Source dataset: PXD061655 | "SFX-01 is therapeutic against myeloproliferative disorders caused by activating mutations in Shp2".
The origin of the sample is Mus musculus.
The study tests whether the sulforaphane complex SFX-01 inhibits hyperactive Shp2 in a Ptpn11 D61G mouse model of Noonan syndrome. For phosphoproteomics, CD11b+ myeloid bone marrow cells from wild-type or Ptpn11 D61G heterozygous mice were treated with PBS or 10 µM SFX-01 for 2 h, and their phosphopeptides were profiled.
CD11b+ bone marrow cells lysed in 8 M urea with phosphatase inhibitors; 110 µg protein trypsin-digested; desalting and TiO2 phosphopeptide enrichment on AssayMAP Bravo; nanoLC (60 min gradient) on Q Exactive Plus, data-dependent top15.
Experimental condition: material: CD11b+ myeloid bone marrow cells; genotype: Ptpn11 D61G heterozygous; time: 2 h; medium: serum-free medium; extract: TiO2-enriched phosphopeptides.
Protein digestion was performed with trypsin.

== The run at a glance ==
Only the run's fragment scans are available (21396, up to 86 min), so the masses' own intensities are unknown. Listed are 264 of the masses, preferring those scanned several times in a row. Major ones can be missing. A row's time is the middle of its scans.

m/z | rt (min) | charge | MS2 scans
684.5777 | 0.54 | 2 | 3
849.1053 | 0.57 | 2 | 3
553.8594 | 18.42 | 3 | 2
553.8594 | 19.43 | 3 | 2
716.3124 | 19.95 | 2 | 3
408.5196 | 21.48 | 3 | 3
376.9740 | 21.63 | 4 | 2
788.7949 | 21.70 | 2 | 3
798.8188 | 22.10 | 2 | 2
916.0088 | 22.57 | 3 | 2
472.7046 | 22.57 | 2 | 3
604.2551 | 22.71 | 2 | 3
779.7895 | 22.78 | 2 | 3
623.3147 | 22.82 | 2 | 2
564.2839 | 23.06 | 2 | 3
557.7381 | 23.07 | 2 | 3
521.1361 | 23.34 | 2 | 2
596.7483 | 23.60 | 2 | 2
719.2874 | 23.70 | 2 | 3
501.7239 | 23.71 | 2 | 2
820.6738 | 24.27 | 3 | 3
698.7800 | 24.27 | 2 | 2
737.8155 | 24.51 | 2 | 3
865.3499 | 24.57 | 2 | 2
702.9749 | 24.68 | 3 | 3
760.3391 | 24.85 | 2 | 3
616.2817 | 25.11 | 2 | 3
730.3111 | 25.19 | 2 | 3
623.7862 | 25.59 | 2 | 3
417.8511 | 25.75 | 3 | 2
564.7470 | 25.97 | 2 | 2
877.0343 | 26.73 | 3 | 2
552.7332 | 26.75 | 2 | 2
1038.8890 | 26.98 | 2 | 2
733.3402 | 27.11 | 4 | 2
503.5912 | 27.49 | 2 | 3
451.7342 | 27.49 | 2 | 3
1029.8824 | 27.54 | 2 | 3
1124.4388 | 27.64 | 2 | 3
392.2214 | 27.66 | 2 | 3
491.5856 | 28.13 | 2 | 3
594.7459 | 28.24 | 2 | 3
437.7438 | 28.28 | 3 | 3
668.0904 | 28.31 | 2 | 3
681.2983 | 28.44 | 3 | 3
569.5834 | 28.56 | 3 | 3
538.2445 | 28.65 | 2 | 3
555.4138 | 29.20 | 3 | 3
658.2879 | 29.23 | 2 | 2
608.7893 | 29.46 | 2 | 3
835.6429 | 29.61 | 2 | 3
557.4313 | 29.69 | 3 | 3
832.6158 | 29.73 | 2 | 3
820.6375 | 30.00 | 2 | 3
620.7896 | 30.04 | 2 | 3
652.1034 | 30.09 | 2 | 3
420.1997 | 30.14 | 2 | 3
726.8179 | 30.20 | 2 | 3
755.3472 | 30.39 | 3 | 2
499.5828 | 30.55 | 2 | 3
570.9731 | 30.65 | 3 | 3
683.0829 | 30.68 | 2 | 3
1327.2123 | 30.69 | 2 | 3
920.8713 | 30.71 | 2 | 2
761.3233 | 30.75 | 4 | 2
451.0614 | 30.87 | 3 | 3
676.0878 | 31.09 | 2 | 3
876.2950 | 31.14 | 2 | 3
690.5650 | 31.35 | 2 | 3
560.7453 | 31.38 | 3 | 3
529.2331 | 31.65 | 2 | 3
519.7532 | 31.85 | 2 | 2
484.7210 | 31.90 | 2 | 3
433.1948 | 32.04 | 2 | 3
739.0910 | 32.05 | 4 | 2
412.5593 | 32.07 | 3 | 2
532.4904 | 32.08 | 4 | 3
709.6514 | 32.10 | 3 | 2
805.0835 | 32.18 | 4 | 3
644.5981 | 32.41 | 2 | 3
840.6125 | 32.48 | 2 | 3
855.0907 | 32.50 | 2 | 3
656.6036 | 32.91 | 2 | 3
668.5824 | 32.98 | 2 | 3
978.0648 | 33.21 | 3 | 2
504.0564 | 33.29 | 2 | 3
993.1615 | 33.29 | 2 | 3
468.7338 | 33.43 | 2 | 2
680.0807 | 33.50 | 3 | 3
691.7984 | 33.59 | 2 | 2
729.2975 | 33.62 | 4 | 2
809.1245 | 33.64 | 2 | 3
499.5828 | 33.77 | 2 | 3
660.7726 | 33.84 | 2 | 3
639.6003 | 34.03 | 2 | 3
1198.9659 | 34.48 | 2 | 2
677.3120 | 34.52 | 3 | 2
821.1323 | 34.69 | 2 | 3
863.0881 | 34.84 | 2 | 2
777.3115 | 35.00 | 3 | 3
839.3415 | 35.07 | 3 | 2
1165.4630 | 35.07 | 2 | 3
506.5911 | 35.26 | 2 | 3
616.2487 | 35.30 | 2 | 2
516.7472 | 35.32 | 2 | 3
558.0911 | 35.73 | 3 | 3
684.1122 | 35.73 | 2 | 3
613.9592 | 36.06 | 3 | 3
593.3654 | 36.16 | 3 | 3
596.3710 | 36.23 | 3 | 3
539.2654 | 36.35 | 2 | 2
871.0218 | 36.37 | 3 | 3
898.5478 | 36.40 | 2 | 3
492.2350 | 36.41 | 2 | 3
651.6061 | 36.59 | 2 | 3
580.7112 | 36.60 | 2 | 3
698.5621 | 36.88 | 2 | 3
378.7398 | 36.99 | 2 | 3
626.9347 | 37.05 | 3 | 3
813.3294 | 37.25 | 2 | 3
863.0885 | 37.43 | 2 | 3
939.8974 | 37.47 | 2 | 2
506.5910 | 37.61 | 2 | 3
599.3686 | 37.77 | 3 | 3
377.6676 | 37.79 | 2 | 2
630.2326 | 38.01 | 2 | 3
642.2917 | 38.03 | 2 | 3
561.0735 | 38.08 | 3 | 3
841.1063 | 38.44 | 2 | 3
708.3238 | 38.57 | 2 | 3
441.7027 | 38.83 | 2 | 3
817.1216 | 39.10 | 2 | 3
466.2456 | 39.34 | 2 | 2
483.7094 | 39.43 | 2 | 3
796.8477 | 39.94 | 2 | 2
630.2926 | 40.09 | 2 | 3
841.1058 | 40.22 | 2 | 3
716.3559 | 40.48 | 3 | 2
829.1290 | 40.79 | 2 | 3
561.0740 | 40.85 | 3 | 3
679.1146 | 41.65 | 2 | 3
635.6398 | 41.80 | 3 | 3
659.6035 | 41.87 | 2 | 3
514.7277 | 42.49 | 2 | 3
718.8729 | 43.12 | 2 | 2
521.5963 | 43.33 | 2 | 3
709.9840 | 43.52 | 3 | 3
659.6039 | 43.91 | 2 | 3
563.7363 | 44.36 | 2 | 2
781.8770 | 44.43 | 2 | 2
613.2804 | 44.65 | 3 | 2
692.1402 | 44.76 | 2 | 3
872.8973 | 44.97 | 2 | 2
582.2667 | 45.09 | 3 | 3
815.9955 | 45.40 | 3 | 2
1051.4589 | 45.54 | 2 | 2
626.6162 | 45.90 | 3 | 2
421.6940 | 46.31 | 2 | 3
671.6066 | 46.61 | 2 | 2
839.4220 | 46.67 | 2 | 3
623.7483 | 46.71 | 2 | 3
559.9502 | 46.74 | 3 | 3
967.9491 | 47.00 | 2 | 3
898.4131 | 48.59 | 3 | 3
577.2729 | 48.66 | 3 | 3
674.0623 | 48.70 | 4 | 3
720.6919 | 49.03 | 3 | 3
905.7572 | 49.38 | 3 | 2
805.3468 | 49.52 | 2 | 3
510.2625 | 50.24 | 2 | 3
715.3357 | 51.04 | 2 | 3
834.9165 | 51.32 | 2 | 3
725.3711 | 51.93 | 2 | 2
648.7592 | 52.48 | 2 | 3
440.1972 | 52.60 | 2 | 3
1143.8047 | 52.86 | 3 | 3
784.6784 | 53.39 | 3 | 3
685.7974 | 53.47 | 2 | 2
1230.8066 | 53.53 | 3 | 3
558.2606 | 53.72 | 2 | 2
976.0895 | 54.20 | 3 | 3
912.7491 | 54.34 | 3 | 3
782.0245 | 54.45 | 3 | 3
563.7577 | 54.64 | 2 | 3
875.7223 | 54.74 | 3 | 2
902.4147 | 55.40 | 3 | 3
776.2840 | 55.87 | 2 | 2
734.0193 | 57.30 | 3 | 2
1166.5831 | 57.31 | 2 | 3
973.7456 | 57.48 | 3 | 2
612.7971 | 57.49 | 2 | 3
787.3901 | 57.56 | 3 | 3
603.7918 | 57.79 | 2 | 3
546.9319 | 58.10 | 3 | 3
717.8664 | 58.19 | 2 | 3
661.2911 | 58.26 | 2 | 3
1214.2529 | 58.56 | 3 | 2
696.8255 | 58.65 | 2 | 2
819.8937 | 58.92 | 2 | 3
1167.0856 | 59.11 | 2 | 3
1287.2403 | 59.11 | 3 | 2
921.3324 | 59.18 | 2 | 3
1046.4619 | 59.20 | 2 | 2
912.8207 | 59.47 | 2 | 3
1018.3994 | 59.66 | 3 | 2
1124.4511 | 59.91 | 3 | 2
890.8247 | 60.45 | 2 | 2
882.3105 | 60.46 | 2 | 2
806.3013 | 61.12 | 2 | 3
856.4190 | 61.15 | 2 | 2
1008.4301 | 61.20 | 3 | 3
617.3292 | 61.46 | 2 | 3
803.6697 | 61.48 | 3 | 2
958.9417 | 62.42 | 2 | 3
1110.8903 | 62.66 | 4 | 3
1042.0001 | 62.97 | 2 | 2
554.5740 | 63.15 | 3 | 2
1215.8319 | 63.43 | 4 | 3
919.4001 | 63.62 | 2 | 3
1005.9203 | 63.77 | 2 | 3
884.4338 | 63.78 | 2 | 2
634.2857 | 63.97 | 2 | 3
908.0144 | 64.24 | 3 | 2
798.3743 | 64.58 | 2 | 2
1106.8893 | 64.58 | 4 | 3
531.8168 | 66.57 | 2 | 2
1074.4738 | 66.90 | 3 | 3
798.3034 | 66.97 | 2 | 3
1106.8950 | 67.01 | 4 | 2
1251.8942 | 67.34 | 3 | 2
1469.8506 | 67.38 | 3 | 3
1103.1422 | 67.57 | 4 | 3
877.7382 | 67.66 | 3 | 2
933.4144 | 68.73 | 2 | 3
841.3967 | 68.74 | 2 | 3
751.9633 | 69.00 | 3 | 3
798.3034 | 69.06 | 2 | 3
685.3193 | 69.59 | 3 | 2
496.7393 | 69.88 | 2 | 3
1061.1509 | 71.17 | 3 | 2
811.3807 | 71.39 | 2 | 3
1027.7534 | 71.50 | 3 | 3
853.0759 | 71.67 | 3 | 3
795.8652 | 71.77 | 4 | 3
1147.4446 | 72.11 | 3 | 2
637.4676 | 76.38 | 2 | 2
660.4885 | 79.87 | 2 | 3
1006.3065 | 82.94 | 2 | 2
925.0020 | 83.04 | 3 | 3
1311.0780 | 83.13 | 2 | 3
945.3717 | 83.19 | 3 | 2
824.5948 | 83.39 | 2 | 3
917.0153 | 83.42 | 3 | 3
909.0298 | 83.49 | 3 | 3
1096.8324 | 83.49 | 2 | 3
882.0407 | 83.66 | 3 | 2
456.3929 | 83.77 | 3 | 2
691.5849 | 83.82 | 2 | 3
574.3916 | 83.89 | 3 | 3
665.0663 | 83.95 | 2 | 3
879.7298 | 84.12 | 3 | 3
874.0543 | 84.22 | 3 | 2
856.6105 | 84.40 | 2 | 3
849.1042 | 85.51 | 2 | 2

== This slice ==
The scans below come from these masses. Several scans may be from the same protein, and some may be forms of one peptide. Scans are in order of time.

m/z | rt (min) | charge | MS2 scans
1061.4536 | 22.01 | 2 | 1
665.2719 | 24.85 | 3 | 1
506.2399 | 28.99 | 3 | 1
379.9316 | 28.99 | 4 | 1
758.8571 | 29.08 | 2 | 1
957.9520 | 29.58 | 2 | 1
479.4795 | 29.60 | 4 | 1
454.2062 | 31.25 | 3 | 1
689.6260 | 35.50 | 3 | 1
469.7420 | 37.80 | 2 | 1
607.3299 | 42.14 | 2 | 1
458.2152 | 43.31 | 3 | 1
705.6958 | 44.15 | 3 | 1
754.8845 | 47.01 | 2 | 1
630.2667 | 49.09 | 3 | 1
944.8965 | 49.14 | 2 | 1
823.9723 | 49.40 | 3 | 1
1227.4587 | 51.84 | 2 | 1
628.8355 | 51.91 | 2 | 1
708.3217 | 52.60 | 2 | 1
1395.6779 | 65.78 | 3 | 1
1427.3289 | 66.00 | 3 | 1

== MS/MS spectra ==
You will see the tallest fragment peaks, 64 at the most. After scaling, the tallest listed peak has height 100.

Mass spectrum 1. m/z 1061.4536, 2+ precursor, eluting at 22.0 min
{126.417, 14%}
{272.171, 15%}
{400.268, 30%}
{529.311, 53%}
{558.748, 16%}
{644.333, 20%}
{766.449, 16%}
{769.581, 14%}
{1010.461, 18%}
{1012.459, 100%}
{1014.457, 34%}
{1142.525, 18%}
Putative peptide: KSSSFSEEKGES(+79.97)DDEKPR, probability 0.45; or KS(+79.97)SSFSEEKGESDDEKPR, probability 0.10; or KSSS(+79.97)FSEEKGESDDEKPR, probability 0.10; or KSSSFS(+79.97)EEKGESDDEKPR, probability 0.10
Too few site-determining ions to place the modification firmly.
Source protein: Apoptotic chromatin condensation inducer in the nucleus (Acin1, Q9JIX8), if the peptide is right
Identified fragments (best match): {"y2": 272.171, "y3": 400.268, "y4": 529.311, "y5": 644.333, "b9": 1010.461, "y9-H3PO4": 1014.457, "y10-H3PO4": 1142.525, "p-H3PO4++": 1012.459}

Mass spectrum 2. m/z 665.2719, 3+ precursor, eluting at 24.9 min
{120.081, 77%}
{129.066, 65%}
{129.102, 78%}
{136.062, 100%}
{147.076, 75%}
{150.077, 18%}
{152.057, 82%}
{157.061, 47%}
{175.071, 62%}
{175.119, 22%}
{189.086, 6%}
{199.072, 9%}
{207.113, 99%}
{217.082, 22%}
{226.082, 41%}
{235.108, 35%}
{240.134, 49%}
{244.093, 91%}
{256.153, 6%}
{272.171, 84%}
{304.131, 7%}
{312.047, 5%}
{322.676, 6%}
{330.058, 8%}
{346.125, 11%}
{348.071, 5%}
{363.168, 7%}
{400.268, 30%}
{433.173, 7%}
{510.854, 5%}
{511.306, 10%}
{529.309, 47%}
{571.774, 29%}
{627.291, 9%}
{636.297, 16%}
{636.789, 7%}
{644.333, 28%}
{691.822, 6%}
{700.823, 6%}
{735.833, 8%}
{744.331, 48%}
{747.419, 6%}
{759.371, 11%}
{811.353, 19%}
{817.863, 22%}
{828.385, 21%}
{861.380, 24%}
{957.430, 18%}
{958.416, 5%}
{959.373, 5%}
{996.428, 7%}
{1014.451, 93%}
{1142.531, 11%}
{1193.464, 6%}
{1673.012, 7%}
Putative peptide: SSSFSEEKGES(+79.97)DDEKPR, probability 0.99
Source protein: Apoptotic chromatin condensation inducer in the nucleus (Acin1, Q9JIX8)
Identified fragments: {"y1": 175.119, "y2": 272.171, "y3": 400.268, "y4": 529.309, "y5": 644.333, "y5++": 322.676, "y6": 759.371, "b2": 175.071, "y4-H2O++": 256.153, "y7-H3PO4": 828.385, "y8-H3PO4": 957.430, "y9-H3PO4": 1014.451, "y10-H3PO4": 1142.531, "y10-H3PO4++": 571.774, "y11-H3PO4++": 636.297, "y12-H3PO4++": 700.823, "y13-H3PO4++": 744.331, "y14-H3PO4++": 817.863, "y15-H3PO4++": 861.380, "b2-H2O": 157.061, "b3-H2O": 244.093, "a2": 147.076, "int. SE-CO": 189.086, "int. SE-H2O": 199.072, "int. SF-CO": 207.113, "int. SE": 217.082, "int. SF": 235.108, "int. SEE": 346.125, "Imm-F": 120.081}

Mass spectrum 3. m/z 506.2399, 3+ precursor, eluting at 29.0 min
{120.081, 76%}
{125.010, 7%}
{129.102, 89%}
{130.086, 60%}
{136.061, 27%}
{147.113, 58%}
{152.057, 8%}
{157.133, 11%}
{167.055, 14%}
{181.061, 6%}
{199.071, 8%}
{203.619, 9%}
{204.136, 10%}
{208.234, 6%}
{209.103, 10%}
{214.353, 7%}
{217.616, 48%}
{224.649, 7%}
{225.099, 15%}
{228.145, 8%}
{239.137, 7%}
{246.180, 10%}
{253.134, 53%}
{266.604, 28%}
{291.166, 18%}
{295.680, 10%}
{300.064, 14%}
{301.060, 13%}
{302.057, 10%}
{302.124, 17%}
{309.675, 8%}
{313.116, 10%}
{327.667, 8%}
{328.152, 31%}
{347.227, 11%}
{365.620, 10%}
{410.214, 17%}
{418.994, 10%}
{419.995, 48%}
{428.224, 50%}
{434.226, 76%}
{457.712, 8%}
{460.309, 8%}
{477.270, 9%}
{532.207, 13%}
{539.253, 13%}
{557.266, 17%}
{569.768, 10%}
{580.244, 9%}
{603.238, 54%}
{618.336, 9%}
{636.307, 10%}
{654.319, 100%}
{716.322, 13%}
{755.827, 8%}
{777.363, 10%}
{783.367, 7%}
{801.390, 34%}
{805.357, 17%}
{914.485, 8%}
Putative peptide: RAS(+79.97)HALFPEHSGK, probability 0.99
Source protein: Apoptotic chromatin condensation inducer in the nucleus (Acin1, Q9JIX8)
Identified fragments: {"y1": 147.113, "y2": 204.136, "y3": 291.166, "y4": 428.224, "y5": 557.266, "y6": 654.319, "y6++": 327.667, "y7": 801.390, "y8": 914.485, "b2": 228.145, "b4": 532.207, "b4++": 266.604, "b5": 603.238, "b5++": 302.124, "b6": 716.322, "y1-H2O": 129.102, "y1-NH3": 130.086, "y4-H2O": 410.214, "y5-H2O": 539.253, "y6-H2O": 636.307, "y7-H2O": 783.367, "b4-H3PO4": 434.226, "b4-H3PO4++": 217.616, "b5-H3PO4++": 253.134, "b6-H3PO4": 618.336, "b6-H3PO4++": 309.675, "int. HA": 209.103, "int. HS": 225.099, "Imm-F": 120.081}

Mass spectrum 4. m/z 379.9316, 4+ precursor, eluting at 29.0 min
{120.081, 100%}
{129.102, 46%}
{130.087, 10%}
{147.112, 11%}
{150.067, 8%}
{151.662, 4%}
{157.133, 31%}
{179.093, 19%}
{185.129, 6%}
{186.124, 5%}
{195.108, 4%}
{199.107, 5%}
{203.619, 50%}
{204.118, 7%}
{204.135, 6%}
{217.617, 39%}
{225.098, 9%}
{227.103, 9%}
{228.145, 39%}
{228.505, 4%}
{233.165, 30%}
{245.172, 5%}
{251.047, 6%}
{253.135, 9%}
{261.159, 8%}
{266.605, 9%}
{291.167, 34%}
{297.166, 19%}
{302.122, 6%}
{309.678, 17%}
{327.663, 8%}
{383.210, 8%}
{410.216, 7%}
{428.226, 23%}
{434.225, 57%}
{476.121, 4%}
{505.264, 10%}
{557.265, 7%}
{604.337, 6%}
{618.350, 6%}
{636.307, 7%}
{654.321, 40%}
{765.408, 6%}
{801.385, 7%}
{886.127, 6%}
Same neutral mass as scan 3, in a different charge state and at about the same time. Recurring here: scan 3's y1, y2, y3, y4, y5, y6, y6++ and y7.
Putative peptide: RAS(+79.97)HALFPEHSGK, probability 0.99
Source protein: Apoptotic chromatin condensation inducer in the nucleus (Acin1, Q9JIX8)
Identified fragments: {"y1": 147.112, "y2": 204.135, "y3": 291.167, "y4": 428.226, "y5": 557.265, "y6": 654.321, "y6++": 327.663, "y7": 801.385, "b2": 228.145, "b4++": 266.605, "b5++": 302.122, "y1-H2O": 129.102, "y1-NH3": 130.087, "y2-H2O": 186.124, "y4-H2O": 410.216, "y6-H2O": 636.307, "b3-H3PO4": 297.166, "b4-H3PO4": 434.225, "b4-H3PO4++": 217.617, "b5-H3PO4": 505.264, "b5-H3PO4++": 253.135, "b6-H3PO4": 618.350, "b6-H3PO4++": 309.678, "b7-H3PO4": 765.408, "b7-H3PO4++": 383.210, "int. AL-CO": 157.133, "int. AL": 185.129, "int. PE-CO": 199.107, "int. HS": 225.098, "int. PE": 227.103, "int. LF-CO": 233.165, "int. LF": 261.159, "Imm-F": 120.081}

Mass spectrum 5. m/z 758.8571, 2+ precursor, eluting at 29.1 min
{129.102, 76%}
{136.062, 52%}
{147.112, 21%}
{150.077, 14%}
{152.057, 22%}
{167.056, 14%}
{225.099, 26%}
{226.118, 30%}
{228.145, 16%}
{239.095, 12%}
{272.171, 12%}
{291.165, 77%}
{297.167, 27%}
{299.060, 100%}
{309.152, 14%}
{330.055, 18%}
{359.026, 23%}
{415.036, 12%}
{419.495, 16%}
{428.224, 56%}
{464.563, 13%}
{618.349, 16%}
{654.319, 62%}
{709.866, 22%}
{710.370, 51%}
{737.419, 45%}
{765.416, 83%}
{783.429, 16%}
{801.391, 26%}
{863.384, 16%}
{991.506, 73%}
Same neutral mass as scan 3, in a different charge state and at about the same time. Shared peaks include that scan's b2, y1, y3, y4, y6 and y7.
Putative peptide: RAS(+79.97)HALFPEHSGK, probability 0.99
Source protein: Apoptotic chromatin condensation inducer in the nucleus (Acin1, Q9JIX8)
Identified fragments: {"y1": 147.112, "y3": 291.165, "y4": 428.224, "y6": 654.319, "y7": 801.391, "b2": 228.145, "b7": 863.384, "y1-H2O": 129.102, "b3-H3PO4": 297.167, "b6-H3PO4": 618.349, "b7-H3PO4": 765.416, "b9-H3PO4": 991.506, "p-H3PO4++": 709.866, "int. HS": 225.099}

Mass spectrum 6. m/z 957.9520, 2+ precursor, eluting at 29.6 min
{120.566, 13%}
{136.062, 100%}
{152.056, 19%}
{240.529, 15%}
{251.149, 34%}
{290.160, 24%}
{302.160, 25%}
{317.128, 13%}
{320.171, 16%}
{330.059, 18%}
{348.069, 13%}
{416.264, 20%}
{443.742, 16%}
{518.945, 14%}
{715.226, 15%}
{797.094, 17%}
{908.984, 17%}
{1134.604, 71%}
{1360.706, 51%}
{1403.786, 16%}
Putative peptide: HLS(+79.97)HPEPEQQHVIQR, probability 0.90
Source protein: Apoptotic chromatin condensation inducer in the nucleus (Acin1, Q9JIX8)
Identified fragments: {"y3": 416.264, "y9": 1134.604, "y11": 1360.706, "b2": 251.149, "b3-H3PO4": 320.171}

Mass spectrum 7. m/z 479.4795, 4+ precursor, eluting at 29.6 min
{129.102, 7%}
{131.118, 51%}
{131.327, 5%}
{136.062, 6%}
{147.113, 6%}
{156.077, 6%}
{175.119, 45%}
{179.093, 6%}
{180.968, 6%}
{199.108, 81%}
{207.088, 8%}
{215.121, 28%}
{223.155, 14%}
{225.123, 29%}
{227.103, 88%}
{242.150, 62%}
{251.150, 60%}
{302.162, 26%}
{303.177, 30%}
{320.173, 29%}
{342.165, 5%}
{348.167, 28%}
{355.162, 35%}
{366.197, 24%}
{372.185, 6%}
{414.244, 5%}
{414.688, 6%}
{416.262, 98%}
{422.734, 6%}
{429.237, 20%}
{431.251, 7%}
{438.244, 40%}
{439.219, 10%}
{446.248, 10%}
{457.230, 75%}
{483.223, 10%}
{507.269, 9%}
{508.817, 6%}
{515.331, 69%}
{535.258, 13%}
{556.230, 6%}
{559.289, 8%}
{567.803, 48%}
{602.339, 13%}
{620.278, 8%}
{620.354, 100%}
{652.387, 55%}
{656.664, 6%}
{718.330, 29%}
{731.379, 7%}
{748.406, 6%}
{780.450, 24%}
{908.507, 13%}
Putative peptide: HLS(+79.97)HPEPEQQHVIQR, probability 0.99
Source protein: Apoptotic chromatin condensation inducer in the nucleus (Acin1, Q9JIX8)
Identified fragments: {"y1": 175.119, "y2": 303.177, "y3": 416.262, "y4": 515.331, "y5": 652.387, "y6": 780.450, "y7": 908.507, "y9++": 567.803, "b2": 251.150, "y7-NH3++": 446.248, "y9-NH3++": 559.289, "b3-H3PO4": 320.173, "b4-H3PO4": 457.230, "b6-H3PO4++": 342.165, "a2": 223.155, "int. PE-CO": 199.108, "int. PE": 227.103, "int. IQ": 242.150, "int. PEQ": 355.162, "int. PEQQ": 483.223, "int. PEQQH": 620.278}

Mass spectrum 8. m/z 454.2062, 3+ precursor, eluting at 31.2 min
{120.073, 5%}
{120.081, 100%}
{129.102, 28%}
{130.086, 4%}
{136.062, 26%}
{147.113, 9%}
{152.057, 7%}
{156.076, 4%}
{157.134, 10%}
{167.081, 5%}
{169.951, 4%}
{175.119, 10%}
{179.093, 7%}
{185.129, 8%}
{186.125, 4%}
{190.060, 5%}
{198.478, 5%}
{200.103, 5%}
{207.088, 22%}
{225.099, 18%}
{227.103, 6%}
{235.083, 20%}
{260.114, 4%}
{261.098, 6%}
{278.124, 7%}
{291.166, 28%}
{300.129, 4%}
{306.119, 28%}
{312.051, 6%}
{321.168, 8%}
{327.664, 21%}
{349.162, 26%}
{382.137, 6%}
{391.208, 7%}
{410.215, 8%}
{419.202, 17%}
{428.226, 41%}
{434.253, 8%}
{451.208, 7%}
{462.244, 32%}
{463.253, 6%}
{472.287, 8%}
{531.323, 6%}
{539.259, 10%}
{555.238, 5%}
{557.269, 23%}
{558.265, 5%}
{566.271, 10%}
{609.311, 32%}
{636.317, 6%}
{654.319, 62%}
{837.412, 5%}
Relative to scan 4, the neutral mass is about 156.10 Da lighter. The peaks in common include that scan's y1, y3, y4, y5, y6 and y6++.
Putative peptide: AS(+79.97)HALFPEHSGK, probability 0.99
Source protein: Apoptotic chromatin condensation inducer in the nucleus (Acin1, Q9JIX8)
Identified fragments: {"y1": 147.113, "y3": 291.166, "y4": 428.226, "y5": 557.269, "y6": 654.319, "y6++": 327.664, "y1-H2O": 129.102, "y1-NH3": 130.086, "y2-H2O": 186.125, "y4-H2O": 410.215, "y5-H2O": 539.259, "b3-H3PO4": 278.124, "b4-H3PO4": 349.162, "b5-H3PO4": 462.244, "b6-H3PO4": 609.311, "int. AL-CO": 157.134, "int. AL": 185.129, "int. HS-H2O": 207.088, "int. HS": 225.099, "int. PE": 227.103, "Imm-F": 120.081}

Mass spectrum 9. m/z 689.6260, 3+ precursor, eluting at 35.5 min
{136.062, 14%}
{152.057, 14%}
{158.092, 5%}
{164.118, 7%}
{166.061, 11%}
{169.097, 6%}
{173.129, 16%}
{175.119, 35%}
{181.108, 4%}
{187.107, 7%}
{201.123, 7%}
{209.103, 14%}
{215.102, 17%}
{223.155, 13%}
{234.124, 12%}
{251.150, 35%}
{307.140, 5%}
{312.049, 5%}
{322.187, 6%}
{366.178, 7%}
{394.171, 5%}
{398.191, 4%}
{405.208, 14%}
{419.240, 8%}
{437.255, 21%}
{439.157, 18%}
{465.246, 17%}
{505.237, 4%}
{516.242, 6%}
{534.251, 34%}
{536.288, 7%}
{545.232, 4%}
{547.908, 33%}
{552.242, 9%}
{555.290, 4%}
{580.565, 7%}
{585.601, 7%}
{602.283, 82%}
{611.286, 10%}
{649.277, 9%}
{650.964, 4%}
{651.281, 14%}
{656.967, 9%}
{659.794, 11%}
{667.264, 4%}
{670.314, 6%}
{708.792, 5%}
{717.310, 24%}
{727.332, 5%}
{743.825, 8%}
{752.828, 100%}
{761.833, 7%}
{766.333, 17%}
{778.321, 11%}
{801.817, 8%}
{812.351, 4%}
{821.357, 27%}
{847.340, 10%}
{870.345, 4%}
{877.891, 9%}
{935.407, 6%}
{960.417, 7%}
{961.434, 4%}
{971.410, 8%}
Putative peptide: VDLHADDSRIS(+79.97)EDETER, probability 0.95
Source protein: Apoptotic chromatin condensation inducer in the nucleus (Acin1, Q9JIX8)
Identified fragments: {"y1": 175.119, "y3": 405.208, "y4": 534.251, "y5": 649.277, "y6": 778.321, "y11++": 708.792, "y13++": 801.817, "y14++": 870.345, "y14+++": 580.565, "b2": 215.102, "b4": 465.246, "b5": 536.288, "b7": 766.333, "b9++": 505.237, "y1-NH3": 158.092, "y4-H2O": 516.242, "y7-H3PO4": 847.340, "y10-H3PO4++": 602.283, "y11-H3PO4++": 659.794, "y12-H3PO4++": 717.310, "y13-H3PO4++": 752.828, "y14-H3PO4++": 821.357, "y16-H3PO4++": 935.407, "a2": 187.107, "p-H3PO4+++": 656.967, "int. HA-CO": 181.108, "int. HA": 209.103, "int. LH-CO": 223.155, "int. LH": 251.150, "int. LHA": 322.187, "int. DLH": 366.178, "int. HADD": 439.157}

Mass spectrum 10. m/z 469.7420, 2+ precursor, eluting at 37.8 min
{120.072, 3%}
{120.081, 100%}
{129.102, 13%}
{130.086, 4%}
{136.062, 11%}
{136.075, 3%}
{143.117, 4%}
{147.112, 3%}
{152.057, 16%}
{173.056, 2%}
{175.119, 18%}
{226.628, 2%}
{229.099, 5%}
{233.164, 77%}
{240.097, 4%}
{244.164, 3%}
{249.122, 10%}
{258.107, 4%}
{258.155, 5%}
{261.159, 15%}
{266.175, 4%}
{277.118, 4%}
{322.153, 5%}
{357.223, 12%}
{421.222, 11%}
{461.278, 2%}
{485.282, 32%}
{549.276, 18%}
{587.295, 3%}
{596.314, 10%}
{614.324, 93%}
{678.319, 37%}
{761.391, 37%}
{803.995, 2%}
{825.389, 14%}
Putative peptide: LFEQVM(+15.99)R, probability 0.98
Source protein: Myeloperoxidase (Mpo, P11247)
Identified fragments: {"y1": 175.119, "y2": 322.153, "y3": 421.222, "y4": 549.276, "y5": 678.319, "y6": 825.389, "b2": 261.159, "y2-CH4SO": 258.155, "y3-CH4SO": 357.223, "y4-CH4SO": 485.282, "y5-CH4SO": 614.324, "y6-CH4SO": 761.391, "a2": 233.164, "int. EQ-H2O": 240.097, "int. FE-CO": 249.122, "int. EQ": 258.107, "int. FE": 277.118, "Imm-F": 120.081}

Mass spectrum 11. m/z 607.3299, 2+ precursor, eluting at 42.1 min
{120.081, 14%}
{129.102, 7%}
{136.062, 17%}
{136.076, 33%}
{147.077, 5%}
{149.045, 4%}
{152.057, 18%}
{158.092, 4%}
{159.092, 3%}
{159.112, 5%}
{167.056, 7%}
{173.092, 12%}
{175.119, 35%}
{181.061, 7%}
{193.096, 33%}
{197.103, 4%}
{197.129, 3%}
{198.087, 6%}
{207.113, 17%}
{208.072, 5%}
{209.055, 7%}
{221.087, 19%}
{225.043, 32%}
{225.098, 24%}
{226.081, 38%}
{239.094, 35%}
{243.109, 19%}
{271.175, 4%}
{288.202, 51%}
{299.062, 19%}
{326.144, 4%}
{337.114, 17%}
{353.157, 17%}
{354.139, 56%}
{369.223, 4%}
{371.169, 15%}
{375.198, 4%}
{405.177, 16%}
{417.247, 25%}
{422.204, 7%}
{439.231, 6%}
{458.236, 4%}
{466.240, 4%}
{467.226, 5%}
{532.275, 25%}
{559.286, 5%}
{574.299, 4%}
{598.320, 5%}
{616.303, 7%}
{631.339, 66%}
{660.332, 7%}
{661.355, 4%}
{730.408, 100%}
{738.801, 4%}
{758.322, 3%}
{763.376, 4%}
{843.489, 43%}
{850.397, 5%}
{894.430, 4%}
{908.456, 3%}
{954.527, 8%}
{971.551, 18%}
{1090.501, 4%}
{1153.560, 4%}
Putative peptide: QNQIVVDEIR, probability 0.99
Source protein: Myeloperoxidase (Mpo, P11247)
Identified fragments: {"y1": 175.119, "y2": 288.202, "y3": 417.247, "y4": 532.275, "y5": 631.339, "y6": 730.408, "y7": 843.489, "y8": 971.551, "b2": 243.109, "b3": 371.169, "y1-NH3": 158.092, "y2-NH3": 271.175, "y8-NH3": 954.527, "b2-H2O": 225.098, "b2-NH3": 226.081, "b3-H2O": 353.157, "b3-NH3": 354.139, "b4-H2O": 466.240, "b4-NH3": 467.226, "b8-H2O": 908.456, "p-H2O++": 598.320}

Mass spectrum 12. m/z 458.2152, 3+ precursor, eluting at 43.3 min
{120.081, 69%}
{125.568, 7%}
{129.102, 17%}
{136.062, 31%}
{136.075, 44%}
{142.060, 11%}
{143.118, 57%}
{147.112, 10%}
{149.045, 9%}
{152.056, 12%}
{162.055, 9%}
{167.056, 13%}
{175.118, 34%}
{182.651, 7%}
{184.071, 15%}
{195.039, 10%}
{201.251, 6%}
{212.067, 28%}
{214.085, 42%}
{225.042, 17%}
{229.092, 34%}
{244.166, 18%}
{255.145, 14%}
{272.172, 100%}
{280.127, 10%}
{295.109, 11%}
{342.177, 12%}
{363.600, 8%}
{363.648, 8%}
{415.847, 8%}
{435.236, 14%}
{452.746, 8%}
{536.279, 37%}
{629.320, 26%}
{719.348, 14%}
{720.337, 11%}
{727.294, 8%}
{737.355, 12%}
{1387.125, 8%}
Putative peptide: NNIFM(+15.99)SNTYPR, probability 0.99
Source protein: Myeloperoxidase (Mpo, P11247)
Identified fragments: {"y1": 175.118, "y2": 272.172, "y3": 435.236, "y4": 536.279, "y6": 737.355, "b2": 229.092, "b3": 342.177, "y2-NH3": 255.145, "y6-H2O": 719.348, "y6-NH3": 720.337, "b2-NH3": 212.067, "int. FM(+15.99)": 295.109, "Imm-F": 120.081, "Imm-Y": 136.075}

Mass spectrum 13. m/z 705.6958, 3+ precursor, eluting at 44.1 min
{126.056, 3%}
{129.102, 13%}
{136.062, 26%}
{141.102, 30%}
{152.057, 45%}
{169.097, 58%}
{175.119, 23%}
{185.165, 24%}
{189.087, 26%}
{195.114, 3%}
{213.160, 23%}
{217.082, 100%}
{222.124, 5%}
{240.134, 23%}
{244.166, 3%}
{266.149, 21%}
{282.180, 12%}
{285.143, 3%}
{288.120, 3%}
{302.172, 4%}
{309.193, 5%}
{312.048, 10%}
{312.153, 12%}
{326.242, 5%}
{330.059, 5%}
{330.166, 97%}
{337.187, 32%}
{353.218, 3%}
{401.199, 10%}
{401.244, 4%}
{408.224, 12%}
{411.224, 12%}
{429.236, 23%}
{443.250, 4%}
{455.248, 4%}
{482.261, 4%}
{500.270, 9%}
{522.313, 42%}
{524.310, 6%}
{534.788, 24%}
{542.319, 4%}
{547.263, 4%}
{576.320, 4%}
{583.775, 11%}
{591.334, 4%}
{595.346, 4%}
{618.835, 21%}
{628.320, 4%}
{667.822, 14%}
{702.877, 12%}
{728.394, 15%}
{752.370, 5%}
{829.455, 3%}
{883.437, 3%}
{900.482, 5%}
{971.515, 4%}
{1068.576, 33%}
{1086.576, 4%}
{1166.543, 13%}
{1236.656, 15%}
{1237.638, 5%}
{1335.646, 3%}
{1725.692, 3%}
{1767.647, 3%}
Putative peptide: SELVLAPAPAPAATHS(+79.97)PLHR, probability 0.99
Source protein: Sphingosine kinase 2 (Sphk2, Q9JIA7)
Identified fragments: {"y1": 175.119, "y4": 522.313, "y10": 1166.543, "y10++": 583.775, "y12++": 667.822, "b2": 217.082, "b3": 330.166, "b4": 429.236, "b5": 542.319, "y5-H3PO4": 591.334, "y6-H3PO4": 728.394, "y8-H3PO4": 900.482, "y9-H3PO4": 971.515, "y10-H3PO4": 1068.576, "y10-H3PO4++": 534.788, "y12-H3PO4": 1236.656, "y12-H3PO4++": 618.835, "y14-H3PO4++": 702.877, "b3-H2O": 312.153, "b4-H2O": 411.224, "b5-H2O": 524.310, "b6-H2O": 595.346, "a2": 189.087, "a3": 302.172, "int. AP-CO": 141.102, "int. AP": 169.097, "int. LV-CO": 185.165, "int. LV": 213.160, "int. APA": 240.134, "int. PAP": 266.149, "int. LAP": 282.180, "int. LVL": 326.242, "int. APAP": 337.187, "int. LAPA": 353.218, "int. PAPAA": 408.224}

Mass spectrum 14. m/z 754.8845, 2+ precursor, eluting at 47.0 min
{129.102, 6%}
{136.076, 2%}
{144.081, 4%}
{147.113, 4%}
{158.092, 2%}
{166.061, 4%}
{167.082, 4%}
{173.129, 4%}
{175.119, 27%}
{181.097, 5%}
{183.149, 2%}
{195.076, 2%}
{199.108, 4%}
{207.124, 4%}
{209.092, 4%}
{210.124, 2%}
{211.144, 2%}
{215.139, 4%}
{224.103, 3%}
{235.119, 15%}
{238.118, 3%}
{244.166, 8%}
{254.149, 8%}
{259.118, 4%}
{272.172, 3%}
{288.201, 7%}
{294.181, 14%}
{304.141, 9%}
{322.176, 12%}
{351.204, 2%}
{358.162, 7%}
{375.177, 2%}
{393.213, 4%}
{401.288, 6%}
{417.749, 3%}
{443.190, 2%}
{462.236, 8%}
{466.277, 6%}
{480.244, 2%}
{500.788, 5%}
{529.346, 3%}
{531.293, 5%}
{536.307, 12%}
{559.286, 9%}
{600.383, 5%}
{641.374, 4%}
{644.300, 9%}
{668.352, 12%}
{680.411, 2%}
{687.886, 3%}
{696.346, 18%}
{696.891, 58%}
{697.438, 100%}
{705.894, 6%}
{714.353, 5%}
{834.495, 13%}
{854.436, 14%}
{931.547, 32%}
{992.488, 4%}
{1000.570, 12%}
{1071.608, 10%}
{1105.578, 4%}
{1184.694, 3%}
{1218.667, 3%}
Putative peptide: EPLAS(+79.97)PHPAQLLR, probability 0.99
Source protein: Apoptotic chromatin condensation inducer in the nucleus (Acin1, Q9JIX8)
Identified fragments: {"y1": 175.119, "y2": 288.201, "y3": 401.288, "y4": 529.346, "y5": 600.383, "y6": 697.438, "y7": 834.495, "y7++": 417.749, "y8": 931.547, "y8++": 466.277, "y1-NH3": 158.092, "y6-NH3": 680.411, "y9-H3PO4": 1000.570, "y9-H3PO4++": 500.788, "y10-H3PO4": 1071.608, "y10-H3PO4++": 536.307, "y11-H3PO4": 1184.694, "y12-H3PO4++": 641.374, "b2-H2O": 209.092, "b3-H2O": 322.176, "b4-H2O": 393.213, "b5-H3PO4": 480.244, "b7-H3PO4": 714.353, "a2": 199.108, "p-H3PO4++": 705.894, "int. PL-CO": 183.149, "int. PH-CO": 207.124, "int. PL": 211.144, "int. PH": 235.119}

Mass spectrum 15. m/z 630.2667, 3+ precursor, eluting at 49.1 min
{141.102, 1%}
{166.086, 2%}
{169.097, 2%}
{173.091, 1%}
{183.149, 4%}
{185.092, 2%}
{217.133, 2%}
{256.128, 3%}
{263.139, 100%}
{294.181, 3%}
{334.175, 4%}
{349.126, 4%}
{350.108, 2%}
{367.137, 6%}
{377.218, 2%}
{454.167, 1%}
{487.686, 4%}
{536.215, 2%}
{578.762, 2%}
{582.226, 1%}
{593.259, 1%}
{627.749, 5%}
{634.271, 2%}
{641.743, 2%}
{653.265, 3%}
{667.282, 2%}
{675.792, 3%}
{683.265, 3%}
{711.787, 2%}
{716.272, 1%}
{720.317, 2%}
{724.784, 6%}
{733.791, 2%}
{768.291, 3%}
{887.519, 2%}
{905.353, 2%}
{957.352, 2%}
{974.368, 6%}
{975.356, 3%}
Putative peptide: DNHSQADHS(+79.97)PLTTAAPF, probability 0.99
Source protein: SH3 domain-binding protein 1 (Sh3bp1, P55194)
Identified fragments: {"y1": 166.086, "y2": 263.139, "y3": 334.175, "b3": 367.137, "b4": 454.167, "b5": 582.226, "b6": 653.265, "b7": 768.291, "b8": 905.353, "b11++": 641.743, "b3-H2O": 349.126, "b3-NH3": 350.108, "b9-H3PO4": 974.368, "b9-H3PO4++": 487.686, "b10-H3PO4++": 536.215, "b12-H2O++": 683.265, "b13-H2O++": 733.791, "int. AP-CO": 141.102, "int. AP": 169.097, "int. TA": 173.091}

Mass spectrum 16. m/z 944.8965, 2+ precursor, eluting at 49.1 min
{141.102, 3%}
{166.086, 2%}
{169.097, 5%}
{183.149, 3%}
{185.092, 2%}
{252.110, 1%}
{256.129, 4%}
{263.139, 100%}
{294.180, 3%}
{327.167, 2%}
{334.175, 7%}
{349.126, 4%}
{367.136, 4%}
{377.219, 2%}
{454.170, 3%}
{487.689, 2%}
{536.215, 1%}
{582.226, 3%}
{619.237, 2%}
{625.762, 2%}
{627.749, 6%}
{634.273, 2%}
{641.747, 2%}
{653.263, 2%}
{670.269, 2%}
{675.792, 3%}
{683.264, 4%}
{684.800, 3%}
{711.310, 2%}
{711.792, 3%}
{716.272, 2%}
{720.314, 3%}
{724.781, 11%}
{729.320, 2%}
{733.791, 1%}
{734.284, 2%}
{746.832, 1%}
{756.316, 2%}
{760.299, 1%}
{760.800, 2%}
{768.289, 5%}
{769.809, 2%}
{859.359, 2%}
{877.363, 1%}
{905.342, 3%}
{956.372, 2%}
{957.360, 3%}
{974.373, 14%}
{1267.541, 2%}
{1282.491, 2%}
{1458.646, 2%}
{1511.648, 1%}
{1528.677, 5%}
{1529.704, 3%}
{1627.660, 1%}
Same neutral mass as scan 15, at another charge and at about the same time. Recurring here: scan 15's b5, b6, b7, b8, b11++, y1, y2 and y3.
Putative peptide: DNHSQADHS(+79.97)PLTTAAPF, probability 0.99
Source protein: SH3 domain-binding protein 1 (Sh3bp1, P55194)
Identified fragments: {"y1": 166.086, "y2": 263.139, "y3": 334.175, "b3": 367.136, "b4": 454.170, "b5": 582.226, "b6": 653.263, "b7": 768.289, "b8": 905.342, "b11": 1282.491, "b11++": 641.747, "b3-H2O": 349.126, "b9-H3PO4": 974.373, "b9-H3PO4++": 487.689, "b10-H3PO4++": 536.215, "b12-H2O++": 683.264, "b13-H2O++": 733.791, "b13-NH3++": 734.284, "b14-H3PO4++": 729.320, "b15-H3PO4": 1528.677, "int. AP-CO": 141.102, "int. AP": 169.097, "int. NH": 252.110}

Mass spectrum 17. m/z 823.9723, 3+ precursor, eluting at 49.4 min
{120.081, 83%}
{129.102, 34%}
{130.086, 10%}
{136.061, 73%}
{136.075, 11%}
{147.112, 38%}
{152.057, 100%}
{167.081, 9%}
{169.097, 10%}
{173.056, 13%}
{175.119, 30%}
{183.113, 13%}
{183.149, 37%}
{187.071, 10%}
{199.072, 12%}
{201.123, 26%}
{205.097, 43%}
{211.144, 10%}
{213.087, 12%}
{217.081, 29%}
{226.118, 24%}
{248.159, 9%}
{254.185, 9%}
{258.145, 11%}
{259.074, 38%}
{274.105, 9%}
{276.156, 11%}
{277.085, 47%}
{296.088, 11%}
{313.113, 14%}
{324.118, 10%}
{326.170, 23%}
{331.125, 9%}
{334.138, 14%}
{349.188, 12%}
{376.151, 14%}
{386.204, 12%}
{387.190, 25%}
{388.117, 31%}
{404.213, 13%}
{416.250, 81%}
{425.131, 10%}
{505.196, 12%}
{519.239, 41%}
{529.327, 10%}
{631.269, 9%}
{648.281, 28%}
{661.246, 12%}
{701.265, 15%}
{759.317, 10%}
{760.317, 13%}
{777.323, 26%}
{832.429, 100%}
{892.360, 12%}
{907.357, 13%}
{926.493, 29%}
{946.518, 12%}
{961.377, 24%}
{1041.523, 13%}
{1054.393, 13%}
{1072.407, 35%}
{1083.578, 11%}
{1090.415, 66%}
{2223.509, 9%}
Putative peptide: FGESEEVEM(+15.99)EVES(+79.97)DEEDQEK, probability 0.99
Source protein: Splicing factor 3A subunit 1 (Sf3a1, Q8K4Z5)
Identified fragments: {"y1": 147.112, "y2": 276.156, "y3": 404.213, "y4": 519.239, "y5": 648.281, "y6": 777.323, "y7": 892.360, "b2": 205.097, "b3": 334.138, "b8": 907.357, "b9": 1054.393, "y1-H2O": 129.102, "y1-NH3": 130.086, "y2-H2O": 258.145, "y3-H2O": 386.204, "y3-NH3": 387.190, "y6-H2O": 759.317, "y8-H3PO4": 961.377, "y9-H3PO4": 1090.415, "b6-H2O": 661.246, "b7-H2O": 760.317, "int. GES": 274.105, "int. VEM(+15.99)": 376.151, "int. EVEM(+15.99)": 505.196, "Imm-F": 120.081}

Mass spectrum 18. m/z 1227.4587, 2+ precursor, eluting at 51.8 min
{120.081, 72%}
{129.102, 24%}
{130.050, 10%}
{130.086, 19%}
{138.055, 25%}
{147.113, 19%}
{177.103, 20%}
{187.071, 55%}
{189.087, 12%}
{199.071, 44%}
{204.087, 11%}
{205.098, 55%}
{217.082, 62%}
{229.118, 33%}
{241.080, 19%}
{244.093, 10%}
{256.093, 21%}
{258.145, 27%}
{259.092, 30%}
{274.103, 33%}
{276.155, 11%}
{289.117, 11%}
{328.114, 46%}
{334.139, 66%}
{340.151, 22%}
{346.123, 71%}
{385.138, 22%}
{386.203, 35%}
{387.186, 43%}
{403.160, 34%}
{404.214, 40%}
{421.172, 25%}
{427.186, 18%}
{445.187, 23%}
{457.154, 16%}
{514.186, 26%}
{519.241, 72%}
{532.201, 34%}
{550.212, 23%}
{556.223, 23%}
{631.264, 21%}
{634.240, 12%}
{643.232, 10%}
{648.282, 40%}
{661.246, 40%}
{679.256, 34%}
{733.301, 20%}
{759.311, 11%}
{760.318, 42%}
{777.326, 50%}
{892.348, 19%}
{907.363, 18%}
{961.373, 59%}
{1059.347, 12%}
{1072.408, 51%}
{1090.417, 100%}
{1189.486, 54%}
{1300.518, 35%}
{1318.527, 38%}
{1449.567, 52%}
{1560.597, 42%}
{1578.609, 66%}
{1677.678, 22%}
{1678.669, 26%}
Relative to scan 17, this peptide measures about 15.99 Da lighter. Recurring here: that scan's b8, y1, y2, y3, y4, y5, y6 and y7.
Putative peptide: FGESEEVEMEVES(+79.97)DEEDQEK, probability 0.99
Source protein: Splicing factor 3A subunit 1 (Sf3a1, Q8K4Z5)
Identified fragments: {"y1": 147.113, "y2": 276.155, "y3": 404.214, "y4": 519.241, "y5": 648.282, "y6": 777.326, "y7": 892.348, "y8": 1059.347, "b2": 205.098, "b3": 334.139, "b4": 421.172, "b5": 550.212, "b6": 679.256, "b8": 907.363, "y1-H2O": 129.102, "y1-NH3": 130.086, "y2-H2O": 258.145, "y3-H2O": 386.203, "y3-NH3": 387.186, "y5-NH3": 631.264, "y6-H2O": 759.311, "y8-H3PO4": 961.373, "y9-H3PO4": 1090.417, "y10-H3PO4": 1189.486, "y11-H3PO4": 1318.527, "y12-H3PO4": 1449.567, "y13-H3PO4": 1578.609, "y14-H3PO4": 1677.678, "b4-H2O": 403.160, "b5-H2O": 532.201, "b6-H2O": 661.246, "b7-H2O": 760.318, "a2": 177.103, "int. GE": 187.071, "int. ES-CO": 189.087, "int. ES-H2O": 199.071, "int. ES": 217.082, "int. EV": 229.118, "int. EE-H2O": 241.080, "int. DQ": 244.093, "int. GES-H2O": 256.093, "int. EE": 259.092, "int. GES": 274.103, "int. ESE-H2O": 328.114, "int. ESE": 346.123, "Imm-F": 120.081, "y14-H3PO4 iso1": 1678.669}

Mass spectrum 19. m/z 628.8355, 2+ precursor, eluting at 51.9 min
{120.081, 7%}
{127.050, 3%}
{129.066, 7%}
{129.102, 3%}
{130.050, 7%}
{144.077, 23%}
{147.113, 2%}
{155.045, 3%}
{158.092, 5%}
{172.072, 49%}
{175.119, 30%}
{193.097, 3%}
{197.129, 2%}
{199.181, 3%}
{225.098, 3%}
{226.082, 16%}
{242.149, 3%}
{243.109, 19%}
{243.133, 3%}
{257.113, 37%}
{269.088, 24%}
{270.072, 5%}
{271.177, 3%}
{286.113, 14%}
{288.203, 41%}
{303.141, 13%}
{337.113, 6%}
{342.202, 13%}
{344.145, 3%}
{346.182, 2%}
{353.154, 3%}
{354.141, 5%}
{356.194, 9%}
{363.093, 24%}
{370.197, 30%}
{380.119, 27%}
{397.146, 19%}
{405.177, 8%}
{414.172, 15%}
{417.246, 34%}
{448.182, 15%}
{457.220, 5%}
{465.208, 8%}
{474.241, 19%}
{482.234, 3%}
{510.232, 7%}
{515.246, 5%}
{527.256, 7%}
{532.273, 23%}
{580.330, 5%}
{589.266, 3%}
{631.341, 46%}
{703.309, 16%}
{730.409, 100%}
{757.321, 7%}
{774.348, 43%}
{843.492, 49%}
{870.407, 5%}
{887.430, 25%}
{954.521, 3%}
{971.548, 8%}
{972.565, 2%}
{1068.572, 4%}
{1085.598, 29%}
Compared with scan 11, this peptide measures about 43.01 Da heavier. Recurring here: scan 11's y1, y2, y3, y4, y5, y6, y7 and y8. Moved by the same mass: that scan's b2 to 286.113, b3 to 414.172.
Putative peptide: (+43.01)-QNQIVVDEIR, probability 0.90
Source protein: Myeloperoxidase (Mpo, P11247)
Identified fragments: {"y1": 175.119, "y2": 288.203, "y3": 417.246, "y4": 532.273, "y5": 631.341, "y6": 730.409, "y7": 843.492, "y8": 971.548, "y9": 1085.598, "b1": 172.072, "b2": 286.113, "b3": 414.172, "b4": 527.256, "y1-NH3": 158.092, "y2-NH3": 271.177, "y4-NH3": 515.246, "y8-NH3": 954.521, "y9-NH3": 1068.572, "b2-NH3": 269.088, "b3-NH3": 397.146, "b4-NH3": 510.232, "a1": 144.077, "int. QI": 242.149, "int. NQ": 243.109, "int. EI": 243.133, "int. VDE": 344.145, "int. NQI": 356.194}

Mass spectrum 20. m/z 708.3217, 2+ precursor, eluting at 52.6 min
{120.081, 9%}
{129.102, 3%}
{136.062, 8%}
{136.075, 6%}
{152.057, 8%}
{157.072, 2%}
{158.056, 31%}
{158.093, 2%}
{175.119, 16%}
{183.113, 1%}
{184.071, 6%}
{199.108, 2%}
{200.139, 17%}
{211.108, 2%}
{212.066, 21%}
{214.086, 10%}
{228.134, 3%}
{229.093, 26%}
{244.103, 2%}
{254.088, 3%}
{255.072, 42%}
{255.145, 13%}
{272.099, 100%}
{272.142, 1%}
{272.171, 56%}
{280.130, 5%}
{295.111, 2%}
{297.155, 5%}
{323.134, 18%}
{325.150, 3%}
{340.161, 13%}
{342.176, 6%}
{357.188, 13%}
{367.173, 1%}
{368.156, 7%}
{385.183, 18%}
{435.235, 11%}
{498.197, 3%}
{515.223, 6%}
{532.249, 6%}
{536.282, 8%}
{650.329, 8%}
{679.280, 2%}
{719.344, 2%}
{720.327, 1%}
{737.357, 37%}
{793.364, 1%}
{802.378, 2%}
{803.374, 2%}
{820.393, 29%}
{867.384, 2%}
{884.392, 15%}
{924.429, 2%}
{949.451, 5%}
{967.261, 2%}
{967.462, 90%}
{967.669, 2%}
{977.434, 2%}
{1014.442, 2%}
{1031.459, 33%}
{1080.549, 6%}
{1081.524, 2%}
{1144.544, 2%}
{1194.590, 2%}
Against scan 12, the neutral mass is about 43.01 Da heavier. Recurring here: that scan's y1, y2, y3, y4 and y6. Shifted by that mass: scan 12's b2 to 272.099, b3 to 385.183.
Putative peptide: (+43.01)-NNIFM(+15.99)SNTYPR, probability 0.80
Source protein: Myeloperoxidase (Mpo, P11247), if the peptide is right
Identified fragments: {"y1": 175.119, "y2": 272.171, "y3": 435.235, "y4": 536.282, "y5": 650.329, "y6": 737.357, "y7": 884.392, "y8": 1031.459, "y9": 1144.544, "b1": 158.056, "b2": 272.099, "b3": 385.183, "b4": 532.249, "b5": 679.280, "y1-NH3": 158.093, "y2-NH3": 255.145, "y6-H2O": 719.344, "y6-NH3": 720.327, "y7-CH4SO": 820.393, "y8-CH4SO": 967.462, "y8-NH3": 1014.442, "y9-CH4SO": 1080.549, "y10-CH4SO": 1194.590, "b2-H2O": 254.088, "b2-NH3": 255.072, "b3-H2O": 367.173, "b3-NH3": 368.156, "b4-NH3": 515.223, "a2": 244.103, "a3": 357.188, "int. NI-CO": 200.139, "int. NI": 228.134, "int. FM(+15.99)": 295.111, "Imm-F": 120.081, "Imm-Y": 136.075}

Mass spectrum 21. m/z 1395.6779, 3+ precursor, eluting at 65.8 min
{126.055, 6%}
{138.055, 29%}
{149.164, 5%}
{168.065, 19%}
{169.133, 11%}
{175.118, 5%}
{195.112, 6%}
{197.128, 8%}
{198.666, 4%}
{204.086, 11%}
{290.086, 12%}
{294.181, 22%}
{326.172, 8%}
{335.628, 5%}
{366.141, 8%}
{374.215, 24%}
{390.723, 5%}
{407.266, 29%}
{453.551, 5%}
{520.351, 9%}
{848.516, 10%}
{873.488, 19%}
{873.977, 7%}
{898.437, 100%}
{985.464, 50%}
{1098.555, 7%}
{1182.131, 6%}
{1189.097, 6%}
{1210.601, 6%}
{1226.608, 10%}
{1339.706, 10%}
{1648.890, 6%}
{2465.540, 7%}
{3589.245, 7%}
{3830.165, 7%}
Putative peptide: EASS(+79.97)PPTHIQLQEEMEPVEGPAPPVLIQLSPPNTDAGAR selected as M+2, probability 0.45; or EAS(+79.97)SPPTHIQLQEEMEPVEGPAPPVLIQLSPPNTDAGAR selected as M+2, probability 0.10
Too few site-determining ions to place the modification firmly.
Source protein: Apoptotic chromatin condensation inducer in the nucleus (Acin1, Q9JIX8), if the peptide is right
Identified fragments (best match): {"y1": 175.118, "y4": 374.215, "y9": 898.437, "y10": 985.464, "y11": 1098.555, "y12": 1226.608, "y13": 1339.706, "y16": 1648.890, "y17++": 873.488, "int. PV-CO": 169.133, "int. PP": 195.112, "int. PV": 197.128, "int. PPV": 294.181, "int. EPV": 326.172, "int. PPVL": 407.266, "int. PPVLI": 520.351}

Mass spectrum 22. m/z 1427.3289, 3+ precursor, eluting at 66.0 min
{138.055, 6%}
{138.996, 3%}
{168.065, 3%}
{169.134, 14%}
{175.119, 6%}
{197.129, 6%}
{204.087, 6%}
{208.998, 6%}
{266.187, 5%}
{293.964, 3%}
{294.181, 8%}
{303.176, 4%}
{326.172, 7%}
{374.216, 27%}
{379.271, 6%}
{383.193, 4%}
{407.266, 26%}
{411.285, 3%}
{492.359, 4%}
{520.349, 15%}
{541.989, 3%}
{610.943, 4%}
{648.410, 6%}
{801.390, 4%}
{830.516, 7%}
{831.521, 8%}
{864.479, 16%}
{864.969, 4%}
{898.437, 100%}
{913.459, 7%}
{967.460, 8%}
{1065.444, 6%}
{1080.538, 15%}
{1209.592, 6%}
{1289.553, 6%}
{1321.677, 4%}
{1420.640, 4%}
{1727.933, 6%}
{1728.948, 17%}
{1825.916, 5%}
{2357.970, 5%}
Putative peptide: EASS(+79.97)PPTHIQLQEEM(+15.99)EPVEGPAPPVLIQLS(+79.97)PPNTDAGAR selected as M+1, probability 0.45; or EAS(+79.97)SPPTHIQLQEEM(+15.99)EPVEGPAPPVLIQLS(+79.97)PPNTDAGAR selected as M+1, probability 0.10
Too few site-determining ions to place the modification firmly.
Source protein: Apoptotic chromatin condensation inducer in the nucleus (Acin1, Q9JIX8), if the peptide is right
Identified fragments (best match): {"y1": 175.119, "y3": 303.176, "y4": 374.216, "y8": 801.390, "y9": 898.437, "y10": 1065.444, "y17": 1825.916, "y17++": 913.459, "y10-H3PO4": 967.460, "y11-H3PO4": 1080.538, "y12-NH3": 1289.553, "y13-H3PO4": 1321.677, "y17-H3PO4": 1727.933, "y17-H3PO4++": 864.479, "int. PV-CO": 169.134, "int. PV": 197.129, "int. PPV": 294.181, "int. EPV": 326.172, "int. PVEG": 383.193, "int. PPVL": 407.266, "int. PPVLI": 520.349, "int. PPVLIQ": 648.410, "y17-H3PO4 iso1": 1728.948}

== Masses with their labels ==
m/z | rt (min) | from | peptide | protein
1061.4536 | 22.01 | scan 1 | KSSSFSEEKGES(+79.97)DDEKPR (only a guess) | Acin1, if the peptide is right
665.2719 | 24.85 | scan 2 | SSSFSEEKGES(+79.97)DDEKPR | Acin1
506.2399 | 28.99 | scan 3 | RAS(+79.97)HALFPEHSGK | Acin1
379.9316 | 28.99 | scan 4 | RAS(+79.97)HALFPEHSGK | Acin1
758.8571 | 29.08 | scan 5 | RAS(+79.97)HALFPEHSGK | Acin1
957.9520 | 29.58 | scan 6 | HLS(+79.97)HPEPEQQHVIQR | Acin1
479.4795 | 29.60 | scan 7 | HLS(+79.97)HPEPEQQHVIQR | Acin1
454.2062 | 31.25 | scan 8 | AS(+79.97)HALFPEHSGK | Acin1
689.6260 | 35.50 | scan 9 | VDLHADDSRIS(+79.97)EDETER | Acin1
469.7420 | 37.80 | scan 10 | LFEQVM(+15.99)R | Mpo
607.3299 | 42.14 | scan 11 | QNQIVVDEIR | Mpo
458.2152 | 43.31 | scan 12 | NNIFM(+15.99)SNTYPR | Mpo
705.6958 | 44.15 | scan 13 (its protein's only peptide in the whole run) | SELVLAPAPAPAATHS(+79.97)PLHR | Sphk2 (rests on one peptide)
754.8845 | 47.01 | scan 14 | EPLAS(+79.97)PHPAQLLR | Acin1
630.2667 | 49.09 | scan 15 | DNHSQADHS(+79.97)PLTTAAPF | Sh3bp1
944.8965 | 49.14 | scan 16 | DNHSQADHS(+79.97)PLTTAAPF | Sh3bp1
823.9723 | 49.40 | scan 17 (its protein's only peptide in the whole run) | FGESEEVEM(+15.99)EVES(+79.97)DEEDQEK | Sf3a1 (rests on one peptide)
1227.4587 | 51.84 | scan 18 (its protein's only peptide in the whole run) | FGESEEVEMEVES(+79.97)DEEDQEK | Sf3a1 (rests on one peptide)
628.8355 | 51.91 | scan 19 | (+43.01)-QNQIVVDEIR | Mpo
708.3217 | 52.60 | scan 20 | (+43.01)-NNIFM(+15.99)SNTYPR (uncertain) | Mpo, if the peptide is right
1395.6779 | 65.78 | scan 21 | EASS(+79.97)PPTHIQLQEEMEPVEGPAPPVLIQLSPPNTDAGAR selected as M+2 (only a guess) | Acin1, if the peptide is right
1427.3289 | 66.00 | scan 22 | EASS(+79.97)PPTHIQLQEEM(+15.99)EPVEGPAPPVLIQLS(+79.97)PPNTDAGAR selected as M+1 (only a guess) | Acin1, if the peptide is right

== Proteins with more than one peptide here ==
- Scans 2, 3, 4, 5, 6, 7, 8, 9 and 14: 6 peptides of Apoptotic chromatin condensation inducer in the nucleus (Acin1, Q9JIX8). These scans cover residues 206-222, 464-476, 559-571, 708-722 and 888-904 of its 1338 residues. Scans 1, 21 and 22 may belong here too.
- Scans 10, 11, 12 and 19: 3 peptides of Myeloperoxidase (Mpo, P11247). These scans cover residues 534-543, 546-552 and 689-699 of its 718 residues. Scan 20 may belong here too.